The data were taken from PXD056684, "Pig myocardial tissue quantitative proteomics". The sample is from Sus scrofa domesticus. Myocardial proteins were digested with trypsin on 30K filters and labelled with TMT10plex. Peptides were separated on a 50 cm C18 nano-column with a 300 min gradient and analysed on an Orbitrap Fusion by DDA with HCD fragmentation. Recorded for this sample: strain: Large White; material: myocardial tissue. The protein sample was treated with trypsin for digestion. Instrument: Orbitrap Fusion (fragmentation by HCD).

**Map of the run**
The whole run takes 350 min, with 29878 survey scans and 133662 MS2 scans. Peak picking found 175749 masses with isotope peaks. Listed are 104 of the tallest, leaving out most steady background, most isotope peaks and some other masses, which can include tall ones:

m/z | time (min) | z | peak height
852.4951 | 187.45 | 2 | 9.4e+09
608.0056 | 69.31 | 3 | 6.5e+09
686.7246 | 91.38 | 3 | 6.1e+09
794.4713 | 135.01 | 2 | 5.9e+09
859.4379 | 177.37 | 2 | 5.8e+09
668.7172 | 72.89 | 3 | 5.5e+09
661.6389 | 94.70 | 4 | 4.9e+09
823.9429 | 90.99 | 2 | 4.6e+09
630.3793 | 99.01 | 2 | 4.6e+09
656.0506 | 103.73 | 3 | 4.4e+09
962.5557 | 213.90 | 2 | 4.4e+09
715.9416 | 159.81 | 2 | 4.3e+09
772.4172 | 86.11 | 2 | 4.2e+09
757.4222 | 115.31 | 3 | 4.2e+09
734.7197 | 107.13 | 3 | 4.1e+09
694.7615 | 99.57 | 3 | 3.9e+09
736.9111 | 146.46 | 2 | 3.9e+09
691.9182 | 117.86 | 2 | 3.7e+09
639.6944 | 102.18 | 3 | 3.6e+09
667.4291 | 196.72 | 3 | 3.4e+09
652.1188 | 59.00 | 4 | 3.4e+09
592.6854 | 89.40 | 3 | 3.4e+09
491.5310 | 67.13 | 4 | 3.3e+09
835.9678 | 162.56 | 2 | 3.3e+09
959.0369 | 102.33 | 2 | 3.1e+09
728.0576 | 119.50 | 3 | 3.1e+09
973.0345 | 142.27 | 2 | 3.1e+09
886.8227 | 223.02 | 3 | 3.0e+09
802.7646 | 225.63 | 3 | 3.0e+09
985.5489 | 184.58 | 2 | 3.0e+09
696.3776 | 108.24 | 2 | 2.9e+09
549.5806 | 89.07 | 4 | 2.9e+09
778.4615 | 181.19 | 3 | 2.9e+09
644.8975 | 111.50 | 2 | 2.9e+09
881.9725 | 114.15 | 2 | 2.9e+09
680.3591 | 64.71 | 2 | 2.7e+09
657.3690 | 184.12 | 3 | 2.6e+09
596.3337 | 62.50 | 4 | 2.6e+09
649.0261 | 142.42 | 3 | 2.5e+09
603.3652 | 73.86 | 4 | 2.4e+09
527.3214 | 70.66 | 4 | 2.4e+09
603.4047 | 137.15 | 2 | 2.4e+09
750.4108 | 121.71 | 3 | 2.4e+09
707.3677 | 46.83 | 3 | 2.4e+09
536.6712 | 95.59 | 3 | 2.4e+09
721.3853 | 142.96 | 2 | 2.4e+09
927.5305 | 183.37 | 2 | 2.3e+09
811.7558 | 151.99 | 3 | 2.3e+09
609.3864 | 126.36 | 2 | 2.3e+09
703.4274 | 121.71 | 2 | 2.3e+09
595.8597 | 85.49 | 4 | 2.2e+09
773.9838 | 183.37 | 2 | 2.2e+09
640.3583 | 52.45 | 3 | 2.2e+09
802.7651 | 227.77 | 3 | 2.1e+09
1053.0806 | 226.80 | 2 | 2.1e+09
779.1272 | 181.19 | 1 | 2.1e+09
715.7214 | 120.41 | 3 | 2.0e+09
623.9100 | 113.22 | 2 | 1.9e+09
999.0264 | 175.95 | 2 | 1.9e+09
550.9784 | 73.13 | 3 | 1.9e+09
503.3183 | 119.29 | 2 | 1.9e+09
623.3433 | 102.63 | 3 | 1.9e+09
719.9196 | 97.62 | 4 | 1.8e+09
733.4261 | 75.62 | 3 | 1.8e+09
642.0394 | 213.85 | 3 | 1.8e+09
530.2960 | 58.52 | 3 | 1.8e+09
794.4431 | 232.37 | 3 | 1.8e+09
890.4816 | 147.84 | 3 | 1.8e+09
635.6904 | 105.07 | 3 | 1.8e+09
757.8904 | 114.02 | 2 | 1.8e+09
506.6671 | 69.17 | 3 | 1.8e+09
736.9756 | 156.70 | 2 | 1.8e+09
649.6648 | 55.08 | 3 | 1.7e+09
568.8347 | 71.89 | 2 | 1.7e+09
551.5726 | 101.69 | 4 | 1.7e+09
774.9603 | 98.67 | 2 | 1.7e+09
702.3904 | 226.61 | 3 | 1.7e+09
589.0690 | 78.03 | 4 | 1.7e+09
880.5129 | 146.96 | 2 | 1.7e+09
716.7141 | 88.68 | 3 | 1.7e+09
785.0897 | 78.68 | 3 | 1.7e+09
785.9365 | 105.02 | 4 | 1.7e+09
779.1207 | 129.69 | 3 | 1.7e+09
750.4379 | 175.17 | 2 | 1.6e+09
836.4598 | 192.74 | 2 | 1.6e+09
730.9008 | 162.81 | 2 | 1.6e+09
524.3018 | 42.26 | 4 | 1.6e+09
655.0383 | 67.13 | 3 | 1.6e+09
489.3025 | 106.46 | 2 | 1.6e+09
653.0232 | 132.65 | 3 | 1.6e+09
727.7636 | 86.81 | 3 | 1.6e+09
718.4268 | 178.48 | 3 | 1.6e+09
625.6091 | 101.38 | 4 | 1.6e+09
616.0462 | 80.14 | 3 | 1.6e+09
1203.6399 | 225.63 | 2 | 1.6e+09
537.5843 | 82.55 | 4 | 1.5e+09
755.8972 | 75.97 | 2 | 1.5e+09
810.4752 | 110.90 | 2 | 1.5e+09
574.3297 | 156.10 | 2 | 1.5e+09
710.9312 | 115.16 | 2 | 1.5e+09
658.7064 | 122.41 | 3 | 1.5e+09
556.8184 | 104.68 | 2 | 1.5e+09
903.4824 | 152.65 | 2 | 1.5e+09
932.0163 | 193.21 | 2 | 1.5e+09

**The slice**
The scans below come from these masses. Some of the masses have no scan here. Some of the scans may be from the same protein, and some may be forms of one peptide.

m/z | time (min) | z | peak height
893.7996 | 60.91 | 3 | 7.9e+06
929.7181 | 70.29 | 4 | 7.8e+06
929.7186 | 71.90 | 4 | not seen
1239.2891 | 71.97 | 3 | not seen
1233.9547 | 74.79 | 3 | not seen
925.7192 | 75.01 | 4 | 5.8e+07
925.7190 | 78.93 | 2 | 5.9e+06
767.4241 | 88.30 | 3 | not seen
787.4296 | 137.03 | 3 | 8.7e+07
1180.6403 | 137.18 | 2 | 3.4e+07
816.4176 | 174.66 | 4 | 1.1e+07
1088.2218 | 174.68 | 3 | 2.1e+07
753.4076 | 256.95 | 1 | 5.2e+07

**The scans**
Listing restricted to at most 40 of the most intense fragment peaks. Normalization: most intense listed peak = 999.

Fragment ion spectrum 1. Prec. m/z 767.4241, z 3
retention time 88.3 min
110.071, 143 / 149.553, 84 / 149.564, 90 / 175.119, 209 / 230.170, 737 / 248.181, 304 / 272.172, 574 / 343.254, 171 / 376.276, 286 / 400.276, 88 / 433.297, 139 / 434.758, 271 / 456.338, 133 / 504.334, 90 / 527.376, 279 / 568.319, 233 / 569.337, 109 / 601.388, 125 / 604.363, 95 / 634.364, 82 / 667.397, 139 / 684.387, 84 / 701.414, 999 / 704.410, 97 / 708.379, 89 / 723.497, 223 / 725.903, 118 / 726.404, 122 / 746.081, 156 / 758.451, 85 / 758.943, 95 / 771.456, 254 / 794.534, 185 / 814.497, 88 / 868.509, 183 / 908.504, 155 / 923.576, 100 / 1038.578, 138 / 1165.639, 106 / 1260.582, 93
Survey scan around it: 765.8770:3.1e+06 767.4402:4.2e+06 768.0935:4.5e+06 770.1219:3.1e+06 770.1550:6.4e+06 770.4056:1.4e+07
Peptide: [+229.1629]-IGPP[+15.9949]GPSGISGPP[+15.9949]GPP[+15.9949]GPAGK[+229.1629]
Confidence: moderate
Could also be: none close
Peak annotations:
230.170  intact tag
376.276  y_1
434.758  y_7^2
771.456  y_6
568.319  y_10^2
868.509  y_7
343.254  b_1
908.504  b_8
667.397  b_5
433.297  y_2
1038.578  y_9
601.388  y_4
1165.639  b_11
504.334  y_3
400.276  b_2

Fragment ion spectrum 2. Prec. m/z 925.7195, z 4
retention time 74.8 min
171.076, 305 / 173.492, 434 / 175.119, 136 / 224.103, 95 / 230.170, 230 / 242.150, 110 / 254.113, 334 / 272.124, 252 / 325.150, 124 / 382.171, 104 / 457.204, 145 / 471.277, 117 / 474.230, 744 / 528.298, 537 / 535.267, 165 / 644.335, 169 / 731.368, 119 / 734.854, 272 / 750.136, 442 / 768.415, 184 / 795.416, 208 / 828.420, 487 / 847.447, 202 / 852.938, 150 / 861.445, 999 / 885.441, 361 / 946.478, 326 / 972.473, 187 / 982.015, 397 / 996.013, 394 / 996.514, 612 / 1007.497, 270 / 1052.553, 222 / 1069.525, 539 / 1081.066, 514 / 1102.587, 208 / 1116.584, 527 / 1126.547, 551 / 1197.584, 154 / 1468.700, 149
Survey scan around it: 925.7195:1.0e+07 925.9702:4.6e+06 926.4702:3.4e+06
Peptide: [+229.1629]-GPSGPP[+15.9949]GPDGNK[+229.1629]GEP[+15.9949]GVLGAP[+15.9949]GTAGPSGPSGLP[+15.9949]GER
Confidence: moderate
Could also be: none close
Peak annotations:
861.445  b_14^2
474.230  y_4
996.514  b_17^2 isotope
1126.547  y_12
1069.525  y_11
528.298  b_4
1116.584  b_20^2
1081.066  b_19^2
828.420  y_8
996.013  b_17^2
885.441  y_9
254.113  internal-P[+15.9949]GT-H2O
946.478  b_16^2
171.076  internal-P[+15.9949]G
734.854  y_16^2
1007.497  b_9
272.124  internal-P[+15.9949]GT
230.170  intact tag
1052.553  b_18^2
795.416  b_7
972.473  y_10
768.415  b_12^2
644.335  y_6
535.267  y_11^2
1197.584  y_13
852.938  b_14-NH3^2
1468.700  y_16
457.204  y_4-NH3
175.119  y_1
325.150  internal-GPP[+15.9949]G
731.368  y_7
471.277  b_3
242.150  internal-LGA

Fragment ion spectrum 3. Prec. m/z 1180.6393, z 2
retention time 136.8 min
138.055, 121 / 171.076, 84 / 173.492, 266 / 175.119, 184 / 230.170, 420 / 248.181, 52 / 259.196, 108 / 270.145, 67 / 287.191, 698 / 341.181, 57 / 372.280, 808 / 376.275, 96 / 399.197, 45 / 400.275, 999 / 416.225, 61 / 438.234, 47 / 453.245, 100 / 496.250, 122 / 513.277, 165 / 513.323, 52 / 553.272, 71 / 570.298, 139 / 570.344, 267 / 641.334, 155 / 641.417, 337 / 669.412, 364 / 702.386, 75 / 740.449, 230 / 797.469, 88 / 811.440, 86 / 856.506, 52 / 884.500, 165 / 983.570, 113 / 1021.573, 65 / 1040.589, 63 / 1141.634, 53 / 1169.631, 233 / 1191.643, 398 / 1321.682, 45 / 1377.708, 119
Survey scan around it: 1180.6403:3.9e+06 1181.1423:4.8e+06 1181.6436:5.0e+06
Peptide: [+229.1629]-GLP[+15.9949]GVAGSVGEP[+15.9949]GPLGIAGPP[+15.9949]GAR
Confidence: moderate
Could also be: none close
Peak annotations:
400.275  b_2
372.280  a_2
287.191  b_1
230.170  intact tag
1191.643  y_13
669.412  b_5
641.417  a_5
570.344  b_4
1169.631  b_11
740.449  b_6
175.119  y_1
513.277  y_5
884.500  b_8
641.334  y_7
570.298  y_6
496.250  y_5-NH3
1377.708  y_15
983.570  b_9
259.196  a_1
797.469  b_7
811.440  y_9
171.076  internal-P[+15.9949]G
553.272  y_6-NH3
270.145  internal-P[+15.9949]GV
1021.573  y_11
1040.589  b_10
416.225  y_4
341.181  internal-P[+15.9949]GVA
1141.634  a_11
513.323  b_3
856.506  a_8
438.234  internal-P[+15.9949]GPLG
1321.682  b_13-H2O
399.197  y_4-NH3

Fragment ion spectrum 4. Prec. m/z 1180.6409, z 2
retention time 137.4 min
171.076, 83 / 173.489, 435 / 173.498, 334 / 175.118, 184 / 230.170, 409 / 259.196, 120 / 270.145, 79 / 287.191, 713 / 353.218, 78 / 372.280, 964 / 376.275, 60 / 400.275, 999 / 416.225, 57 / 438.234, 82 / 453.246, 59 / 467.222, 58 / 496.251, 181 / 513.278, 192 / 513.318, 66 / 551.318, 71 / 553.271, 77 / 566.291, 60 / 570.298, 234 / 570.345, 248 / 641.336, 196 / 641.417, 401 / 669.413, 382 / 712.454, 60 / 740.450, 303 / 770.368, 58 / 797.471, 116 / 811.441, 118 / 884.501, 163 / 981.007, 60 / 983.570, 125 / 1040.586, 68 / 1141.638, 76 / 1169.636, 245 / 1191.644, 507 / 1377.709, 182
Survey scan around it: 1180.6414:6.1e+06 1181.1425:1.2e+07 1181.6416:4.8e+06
Peptide: [+229.1629]-GLP[+15.9949]GVAGSVGEP[+15.9949]GPLGIAGPP[+15.9949]GAR
Confidence: moderate
Could also be: none close
Peak annotations:
400.275  b_2
372.280  a_2
287.191  b_1
1191.644  y_13
230.170  intact tag
641.417  a_5
669.413  b_5
740.450  b_6
570.345  b_4
1169.636  b_11
570.298  y_6
641.336  y_7
513.278  y_5
175.118  y_1
1377.709  y_15
496.251  y_5-NH3
884.501  b_8
983.570  b_9
259.196  a_1
811.441  y_9
797.471  b_7
171.076  internal-P[+15.9949]G
438.234  internal-P[+15.9949]GPLG
270.145  internal-P[+15.9949]GV
553.271  y_6-NH3
1141.638  a_11
551.318  internal-P[+15.9949]GPLGI
1040.586  b_10
513.318  b_3
712.454  a_6
981.007  y_22^2
416.225  y_4

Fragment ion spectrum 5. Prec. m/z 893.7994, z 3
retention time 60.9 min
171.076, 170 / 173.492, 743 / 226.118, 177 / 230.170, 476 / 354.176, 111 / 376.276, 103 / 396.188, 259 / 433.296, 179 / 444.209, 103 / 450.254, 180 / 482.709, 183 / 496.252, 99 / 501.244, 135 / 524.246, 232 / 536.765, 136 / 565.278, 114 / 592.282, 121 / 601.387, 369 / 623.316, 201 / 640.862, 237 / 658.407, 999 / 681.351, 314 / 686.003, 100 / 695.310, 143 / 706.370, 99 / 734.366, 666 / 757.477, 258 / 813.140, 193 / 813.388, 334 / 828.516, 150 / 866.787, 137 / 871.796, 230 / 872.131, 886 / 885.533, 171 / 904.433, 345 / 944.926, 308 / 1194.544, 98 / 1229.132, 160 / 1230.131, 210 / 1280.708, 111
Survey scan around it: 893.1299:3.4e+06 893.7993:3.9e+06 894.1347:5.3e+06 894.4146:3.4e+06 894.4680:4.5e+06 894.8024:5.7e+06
Peptide: [+229.1629]-GYP[+15.9949]GNP[+15.9949]GPAGAAGAP[+15.9949]GPQGAVGPAGK[+229.1629]
Confidence: very low
Could also be: none close
Peak annotations:
658.407  y_5
734.366  b_5
230.170  intact tag
601.387  y_4
904.433  b_7
396.188  internal-P[+15.9949]GPQ
757.477  y_6
640.862  y_12^2
524.246  internal-P[+15.9949]GPQGA
450.254  b_2
433.296  y_2
226.118  internal-GPA
885.533  y_8
828.516  y_7
354.176  internal-PQGA
1280.708  y_12
376.276  y_1
706.370  a_5

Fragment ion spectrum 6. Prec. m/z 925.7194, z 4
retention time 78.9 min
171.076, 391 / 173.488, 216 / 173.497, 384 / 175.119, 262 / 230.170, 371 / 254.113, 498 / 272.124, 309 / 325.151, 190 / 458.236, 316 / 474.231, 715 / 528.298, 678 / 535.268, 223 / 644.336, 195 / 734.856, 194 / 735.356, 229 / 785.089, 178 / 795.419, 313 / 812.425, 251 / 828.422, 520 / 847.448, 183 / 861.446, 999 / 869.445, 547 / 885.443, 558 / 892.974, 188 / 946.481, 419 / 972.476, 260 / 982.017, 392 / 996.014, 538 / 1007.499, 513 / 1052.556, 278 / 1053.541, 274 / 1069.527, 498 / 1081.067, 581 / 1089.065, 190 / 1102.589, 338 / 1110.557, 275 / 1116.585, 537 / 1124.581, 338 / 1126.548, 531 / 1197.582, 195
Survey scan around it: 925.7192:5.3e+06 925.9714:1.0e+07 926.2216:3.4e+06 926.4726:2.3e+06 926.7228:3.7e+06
Peptide: [+229.1629]-GPSGPP[+15.9949]GPDGNK[+229.1629]GEP[+15.9949]GVLGAP[+15.9949]GTAGPSGPSGLP[+15.9949]GER
Confidence: moderate
Could also be: none close
Peak annotations:
861.446  b_14^2
474.231  y_4
528.298  b_4
1081.067  b_19^2
885.443  y_9
996.014  b_17^2
1116.585  b_20^2
1126.548  y_12
828.422  y_8
1007.499  b_9
254.113  internal-P[+15.9949]GT-H2O
1069.527  y_11
946.481  b_16^2
171.076  internal-P[+15.9949]G
230.170  intact tag
795.419  b_7
272.124  internal-P[+15.9949]GT
1052.556  b_18^2
175.119  y_1
972.476  y_10
735.356  y_16^2 isotope
535.268  y_11^2
1197.582  y_13
644.336  y_6
734.856  y_16^2
325.151  internal-GPP[+15.9949]G

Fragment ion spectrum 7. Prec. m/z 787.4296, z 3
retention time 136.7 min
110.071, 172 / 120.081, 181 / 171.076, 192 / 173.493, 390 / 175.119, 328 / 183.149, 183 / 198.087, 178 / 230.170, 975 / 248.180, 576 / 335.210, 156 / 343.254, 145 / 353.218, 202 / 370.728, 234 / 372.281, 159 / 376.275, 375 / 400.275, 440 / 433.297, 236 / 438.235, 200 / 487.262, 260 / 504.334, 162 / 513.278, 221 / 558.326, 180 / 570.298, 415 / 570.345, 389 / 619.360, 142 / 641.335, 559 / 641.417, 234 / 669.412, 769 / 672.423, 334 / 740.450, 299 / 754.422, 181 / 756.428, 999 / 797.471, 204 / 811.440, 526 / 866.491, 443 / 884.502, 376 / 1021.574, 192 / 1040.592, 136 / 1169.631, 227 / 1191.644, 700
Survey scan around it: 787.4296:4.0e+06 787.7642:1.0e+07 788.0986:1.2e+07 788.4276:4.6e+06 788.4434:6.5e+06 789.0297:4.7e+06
Peptide: [+229.1629]-GLP[+15.9949]GVAGSVGEP[+15.9949]GPLGIAGPP[+15.9949]GAR
Confidence: moderate
Could also be: none close
Peak annotations:
230.170  intact tag
669.412  b_5
1191.644  y_13
641.335  y_7
811.440  y_9
866.491  b_8-H2O
400.275  b_2
570.298  y_6
570.345  b_4
884.502  b_8
175.119  y_1
740.450  b_6
641.417  a_5
1169.631  b_11
513.278  y_5
797.471  b_7
438.235  internal-P[+15.9949]GPLG
171.076  internal-P[+15.9949]G
1021.574  y_11
754.422  y_8
372.281  a_2
1040.592  b_10

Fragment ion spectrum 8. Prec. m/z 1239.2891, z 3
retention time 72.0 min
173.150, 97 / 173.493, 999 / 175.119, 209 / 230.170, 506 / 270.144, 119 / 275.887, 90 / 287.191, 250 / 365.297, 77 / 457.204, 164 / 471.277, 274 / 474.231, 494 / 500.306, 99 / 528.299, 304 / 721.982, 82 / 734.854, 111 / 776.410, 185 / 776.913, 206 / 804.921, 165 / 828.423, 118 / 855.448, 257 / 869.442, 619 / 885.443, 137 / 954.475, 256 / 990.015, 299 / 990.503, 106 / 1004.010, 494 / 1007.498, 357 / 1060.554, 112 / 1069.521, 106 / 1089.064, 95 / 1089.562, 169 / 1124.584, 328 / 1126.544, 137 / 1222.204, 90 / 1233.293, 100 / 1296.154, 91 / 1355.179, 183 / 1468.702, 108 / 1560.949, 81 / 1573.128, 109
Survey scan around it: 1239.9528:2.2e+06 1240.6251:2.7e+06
Peptide: no reliable match

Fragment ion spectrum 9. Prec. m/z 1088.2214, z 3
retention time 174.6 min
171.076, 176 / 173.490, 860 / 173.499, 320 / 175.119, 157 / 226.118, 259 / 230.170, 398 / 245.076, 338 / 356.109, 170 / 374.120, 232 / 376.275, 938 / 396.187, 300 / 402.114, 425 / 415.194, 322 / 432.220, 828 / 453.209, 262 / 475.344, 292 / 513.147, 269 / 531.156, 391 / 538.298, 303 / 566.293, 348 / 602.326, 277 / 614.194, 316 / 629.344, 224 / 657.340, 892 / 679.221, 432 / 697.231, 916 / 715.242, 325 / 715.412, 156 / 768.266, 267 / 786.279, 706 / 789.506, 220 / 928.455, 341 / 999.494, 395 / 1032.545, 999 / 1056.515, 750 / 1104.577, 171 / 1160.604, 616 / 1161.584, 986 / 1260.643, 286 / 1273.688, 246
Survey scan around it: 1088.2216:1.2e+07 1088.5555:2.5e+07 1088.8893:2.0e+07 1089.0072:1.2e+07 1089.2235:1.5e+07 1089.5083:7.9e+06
Peptide: [+229.1629]-GPSGEP[+15.9949]GTAGPP[+15.9949]GTP[+15.9949]GPQGILGAP[+15.9949]GFLGLP[+15.9949]GSR
Confidence: very low
Could also be: none close
Peak annotations:
1032.545  y_10
657.340  b_5
432.220  y_4
1056.515  b_10
1160.604  y_12
230.170  intact tag
999.494  b_9
566.293  internal-P[+15.9949]GPQGI
928.455  b_8
415.194  y_4-NH3
396.187  internal-P[+15.9949]GPQ
602.326  y_6
453.209  internal-P[+15.9949]GPQG
226.118  internal-AGP
1273.688  y_13
629.344  a_5
175.119  y_1
715.412  y_7

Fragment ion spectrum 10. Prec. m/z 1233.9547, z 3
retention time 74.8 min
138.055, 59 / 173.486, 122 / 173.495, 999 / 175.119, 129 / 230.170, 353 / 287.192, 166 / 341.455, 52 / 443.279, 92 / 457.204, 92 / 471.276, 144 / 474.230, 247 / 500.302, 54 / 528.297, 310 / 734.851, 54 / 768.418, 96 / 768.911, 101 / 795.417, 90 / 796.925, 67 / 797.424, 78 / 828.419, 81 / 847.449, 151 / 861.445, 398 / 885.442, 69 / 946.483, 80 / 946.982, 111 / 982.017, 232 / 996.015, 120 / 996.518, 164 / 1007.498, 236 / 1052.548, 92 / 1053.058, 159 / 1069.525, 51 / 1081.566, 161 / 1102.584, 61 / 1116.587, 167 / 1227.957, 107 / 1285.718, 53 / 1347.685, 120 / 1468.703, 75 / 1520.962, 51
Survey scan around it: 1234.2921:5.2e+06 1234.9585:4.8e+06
Peptide: [+229.1629]-GPSGPP[+15.9949]GPDGNK[+229.1629]GEP[+15.9949]GVLGAP[+15.9949]GTAGPSGPSGLP[+15.9949]GER
Confidence: very low
Could also be: none close
Peak annotations:
861.445  b_14^2
230.170  intact tag
528.297  b_4
474.230  y_4
1007.498  b_9
1116.587  b_20^2
287.192  b_1
996.518  b_17^2 isotope
1053.058  b_18^2 isotope
471.276  b_3
175.119  y_1
996.015  b_17^2
946.982  b_16^2 isotope
1227.957  precursor-H2O^3
768.418  b_12^2
457.204  y_4-NH3
1052.548  b_18^2
443.279  a_3
795.417  b_7
828.419  y_8
946.483  b_16^2
797.424  b_13^2 isotope
1468.703  y_16
885.442  y_9
796.925  b_13^2
500.302  a_4
734.851  y_16^2
1069.525  y_11

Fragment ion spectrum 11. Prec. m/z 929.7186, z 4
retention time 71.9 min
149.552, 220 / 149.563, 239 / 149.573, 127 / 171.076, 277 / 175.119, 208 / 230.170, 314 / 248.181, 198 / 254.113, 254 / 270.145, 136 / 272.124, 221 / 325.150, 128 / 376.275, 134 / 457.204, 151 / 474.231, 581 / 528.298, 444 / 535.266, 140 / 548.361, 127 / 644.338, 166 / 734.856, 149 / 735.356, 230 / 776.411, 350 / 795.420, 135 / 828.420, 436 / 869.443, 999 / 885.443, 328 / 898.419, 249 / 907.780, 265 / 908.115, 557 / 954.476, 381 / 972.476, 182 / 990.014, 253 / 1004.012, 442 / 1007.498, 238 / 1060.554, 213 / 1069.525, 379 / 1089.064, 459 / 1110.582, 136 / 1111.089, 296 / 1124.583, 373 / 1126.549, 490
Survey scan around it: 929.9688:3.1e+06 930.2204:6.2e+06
Peptide: [+229.1629]-GPSGPP[+15.9949]GP[+15.9949]DGNK[+229.1629]GEP[+15.9949]GVLGAP[+15.9949]GTAGPSGPSGLP[+15.9949]GER
Confidence: very low
Could also be: none close
Peak annotations:
869.443  b_14^2
474.231  y_4
1126.549  y_12
1089.064  b_19^2
528.298  b_4
1004.012  b_17^2
828.420  y_8
954.476  b_16^2
1069.525  y_11
1124.583  b_20^2
776.411  b_12^2
885.443  y_9
230.170  intact tag
171.076  internal-P[+15.9949]G
254.113  internal-P[+15.9949]GT-H2O
735.356  y_16^2 isotope
272.124  internal-P[+15.9949]GT
1060.554  b_18^2
175.119  y_1
972.476  y_10
644.338  y_6
457.204  y_4-NH3
734.856  y_16^2
535.266  y_11^2
270.145  internal-P[+15.9949]GV
795.420  b_7
325.150  internal-GPP[+15.9949]G

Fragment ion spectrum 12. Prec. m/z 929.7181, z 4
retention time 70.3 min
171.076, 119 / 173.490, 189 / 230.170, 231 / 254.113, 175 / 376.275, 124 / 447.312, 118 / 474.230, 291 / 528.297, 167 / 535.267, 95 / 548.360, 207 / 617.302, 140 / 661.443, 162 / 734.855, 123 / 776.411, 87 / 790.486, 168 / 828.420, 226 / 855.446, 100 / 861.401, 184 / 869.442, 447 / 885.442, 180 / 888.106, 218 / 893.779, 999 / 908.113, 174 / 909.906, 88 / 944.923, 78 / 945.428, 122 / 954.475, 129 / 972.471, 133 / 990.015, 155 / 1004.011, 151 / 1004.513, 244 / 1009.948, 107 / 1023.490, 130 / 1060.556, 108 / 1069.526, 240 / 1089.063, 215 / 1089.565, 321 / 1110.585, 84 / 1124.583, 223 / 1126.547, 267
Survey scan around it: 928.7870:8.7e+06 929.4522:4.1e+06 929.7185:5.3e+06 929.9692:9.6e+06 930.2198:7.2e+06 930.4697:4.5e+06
Peptide: [+229.1629]-GPSGP[+15.9949]P[+15.9949]GPDGNK[+229.1629]GEP[+15.9949]GVLGAP[+15.9949]GTAGPSGPSGLP[+15.9949]GER
Confidence: very low
Could also be: [+229.1629]-GPSGPP[+15.9949]GP[+15.9949]DGNK[+229.1629]GEP[+15.9949]GVLGAP[+15.9949]GTAGPSGPSGLP[+15.9949]GER (very low)
Peak annotations under the best match:
869.442  b_14^2
1089.565  b_19^2 isotope
474.230  y_4
1126.547  y_12
1004.513  b_17^2 isotope
1069.526  y_11
230.170  intact tag
828.420  y_8
1124.583  b_20^2
1089.063  b_19^2
885.442  y_9
528.297  b_4
1004.011  b_17^2
972.471  y_10
1023.490  b_9
954.475  b_16^2
734.855  y_16^2
171.076  internal-GP[+15.9949]
1060.556  b_18^2
535.267  y_11^2
776.411  b_12^2

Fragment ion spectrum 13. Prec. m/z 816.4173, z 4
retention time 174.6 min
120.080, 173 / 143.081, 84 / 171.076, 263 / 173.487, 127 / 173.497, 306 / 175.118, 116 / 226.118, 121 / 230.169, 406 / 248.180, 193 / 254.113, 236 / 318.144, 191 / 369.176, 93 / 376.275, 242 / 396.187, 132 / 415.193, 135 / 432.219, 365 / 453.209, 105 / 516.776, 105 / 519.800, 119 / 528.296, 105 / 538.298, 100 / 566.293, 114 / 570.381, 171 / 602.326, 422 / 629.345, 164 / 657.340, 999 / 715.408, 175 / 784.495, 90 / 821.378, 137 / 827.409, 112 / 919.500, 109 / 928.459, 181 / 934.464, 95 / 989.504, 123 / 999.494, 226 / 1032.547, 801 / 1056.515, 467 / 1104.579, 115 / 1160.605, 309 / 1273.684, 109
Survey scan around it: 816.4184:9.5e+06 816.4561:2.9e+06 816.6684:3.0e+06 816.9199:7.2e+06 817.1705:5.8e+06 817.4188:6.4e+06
Peptide: [+229.1629]-GPSGEP[+15.9949]GTAGPP[+15.9949]GTP[+15.9949]GPQGILGAP[+15.9949]GFLGLP[+15.9949]GSR
Confidence: very low
Could also be: none close
Peak annotations:
657.340  b_5
1032.547  y_10
1056.515  b_10
602.326  y_6
230.169  intact tag
432.219  y_4
1160.605  y_12
171.076  internal-P[+15.9949]G
999.494  b_9
318.144  internal-P[+15.9949]GF
928.459  b_8
715.408  y_7
120.080  immonium F
629.345  a_5
415.193  y_4-NH3
396.187  internal-P[+15.9949]GPQ
226.118  internal-PQ
175.118  y_1
566.293  internal-P[+15.9949]GPQGI
827.409  b_7
1273.684  y_13
919.500  y_9
516.776  y_10^2
453.209  internal-P[+15.9949]GPQG
528.296  b_4
369.176  internal-PP[+15.9949]GT
143.081  internal-P[+15.9949]G-CO

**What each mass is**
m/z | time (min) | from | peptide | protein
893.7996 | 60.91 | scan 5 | [+229.1629]-GYP[+15.9949]GNP[+15.9949]GPAGAAGAP[+15.9949]GPQGAVGPAGK[+229.1629] (only a guess) | COL1A2, if the peptide is right
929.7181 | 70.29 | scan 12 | [+229.1629]-GPSGP[+15.9949]P[+15.9949]GPDGNK[+229.1629]GEP[+15.9949]GVLGAP[+15.9949]GTAGPSGPSGLP[+15.9949]GER (only a guess) | COL1A2, if the peptide is right
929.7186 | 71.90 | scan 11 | [+229.1629]-GPSGPP[+15.9949]GP[+15.9949]DGNK[+229.1629]GEP[+15.9949]GVLGAP[+15.9949]GTAGPSGPSGLP[+15.9949]GER (only a guess) | COL1A2, if the peptide is right
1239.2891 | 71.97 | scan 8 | unknown | -
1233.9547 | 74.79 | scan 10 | [+229.1629]-GPSGPP[+15.9949]GPDGNK[+229.1629]GEP[+15.9949]GVLGAP[+15.9949]GTAGPSGPSGLP[+15.9949]GER (only a guess) | COL1A2, if the peptide is right
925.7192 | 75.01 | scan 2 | [+229.1629]-GPSGPP[+15.9949]GPDGNK[+229.1629]GEP[+15.9949]GVLGAP[+15.9949]GTAGPSGPSGLP[+15.9949]GER (uncertain) | COL1A2, if the peptide is right
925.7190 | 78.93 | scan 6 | [+229.1629]-GPSGPP[+15.9949]GPDGNK[+229.1629]GEP[+15.9949]GVLGAP[+15.9949]GTAGPSGPSGLP[+15.9949]GER (uncertain) | COL1A2, if the peptide is right
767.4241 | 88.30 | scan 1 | [+229.1629]-IGPP[+15.9949]GPSGISGPP[+15.9949]GPP[+15.9949]GPAGK[+229.1629] (uncertain) | COL1A2, if the peptide is right
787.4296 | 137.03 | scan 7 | [+229.1629]-GLP[+15.9949]GVAGSVGEP[+15.9949]GPLGIAGPP[+15.9949]GAR (uncertain) | COL1A2, if the peptide is right
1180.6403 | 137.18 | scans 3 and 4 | [+229.1629]-GLP[+15.9949]GVAGSVGEP[+15.9949]GPLGIAGPP[+15.9949]GAR (uncertain) | COL1A2, if the peptide is right
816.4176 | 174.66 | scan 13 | [+229.1629]-GPSGEP[+15.9949]GTAGPP[+15.9949]GTP[+15.9949]GPQGILGAP[+15.9949]GFLGLP[+15.9949]GSR (only a guess) | COL1A2, if the peptide is right
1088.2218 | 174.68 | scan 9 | [+229.1629]-GPSGEP[+15.9949]GTAGPP[+15.9949]GTP[+15.9949]GPQGILGAP[+15.9949]GFLGLP[+15.9949]GSR (only a guess) | COL1A2, if the peptide is right
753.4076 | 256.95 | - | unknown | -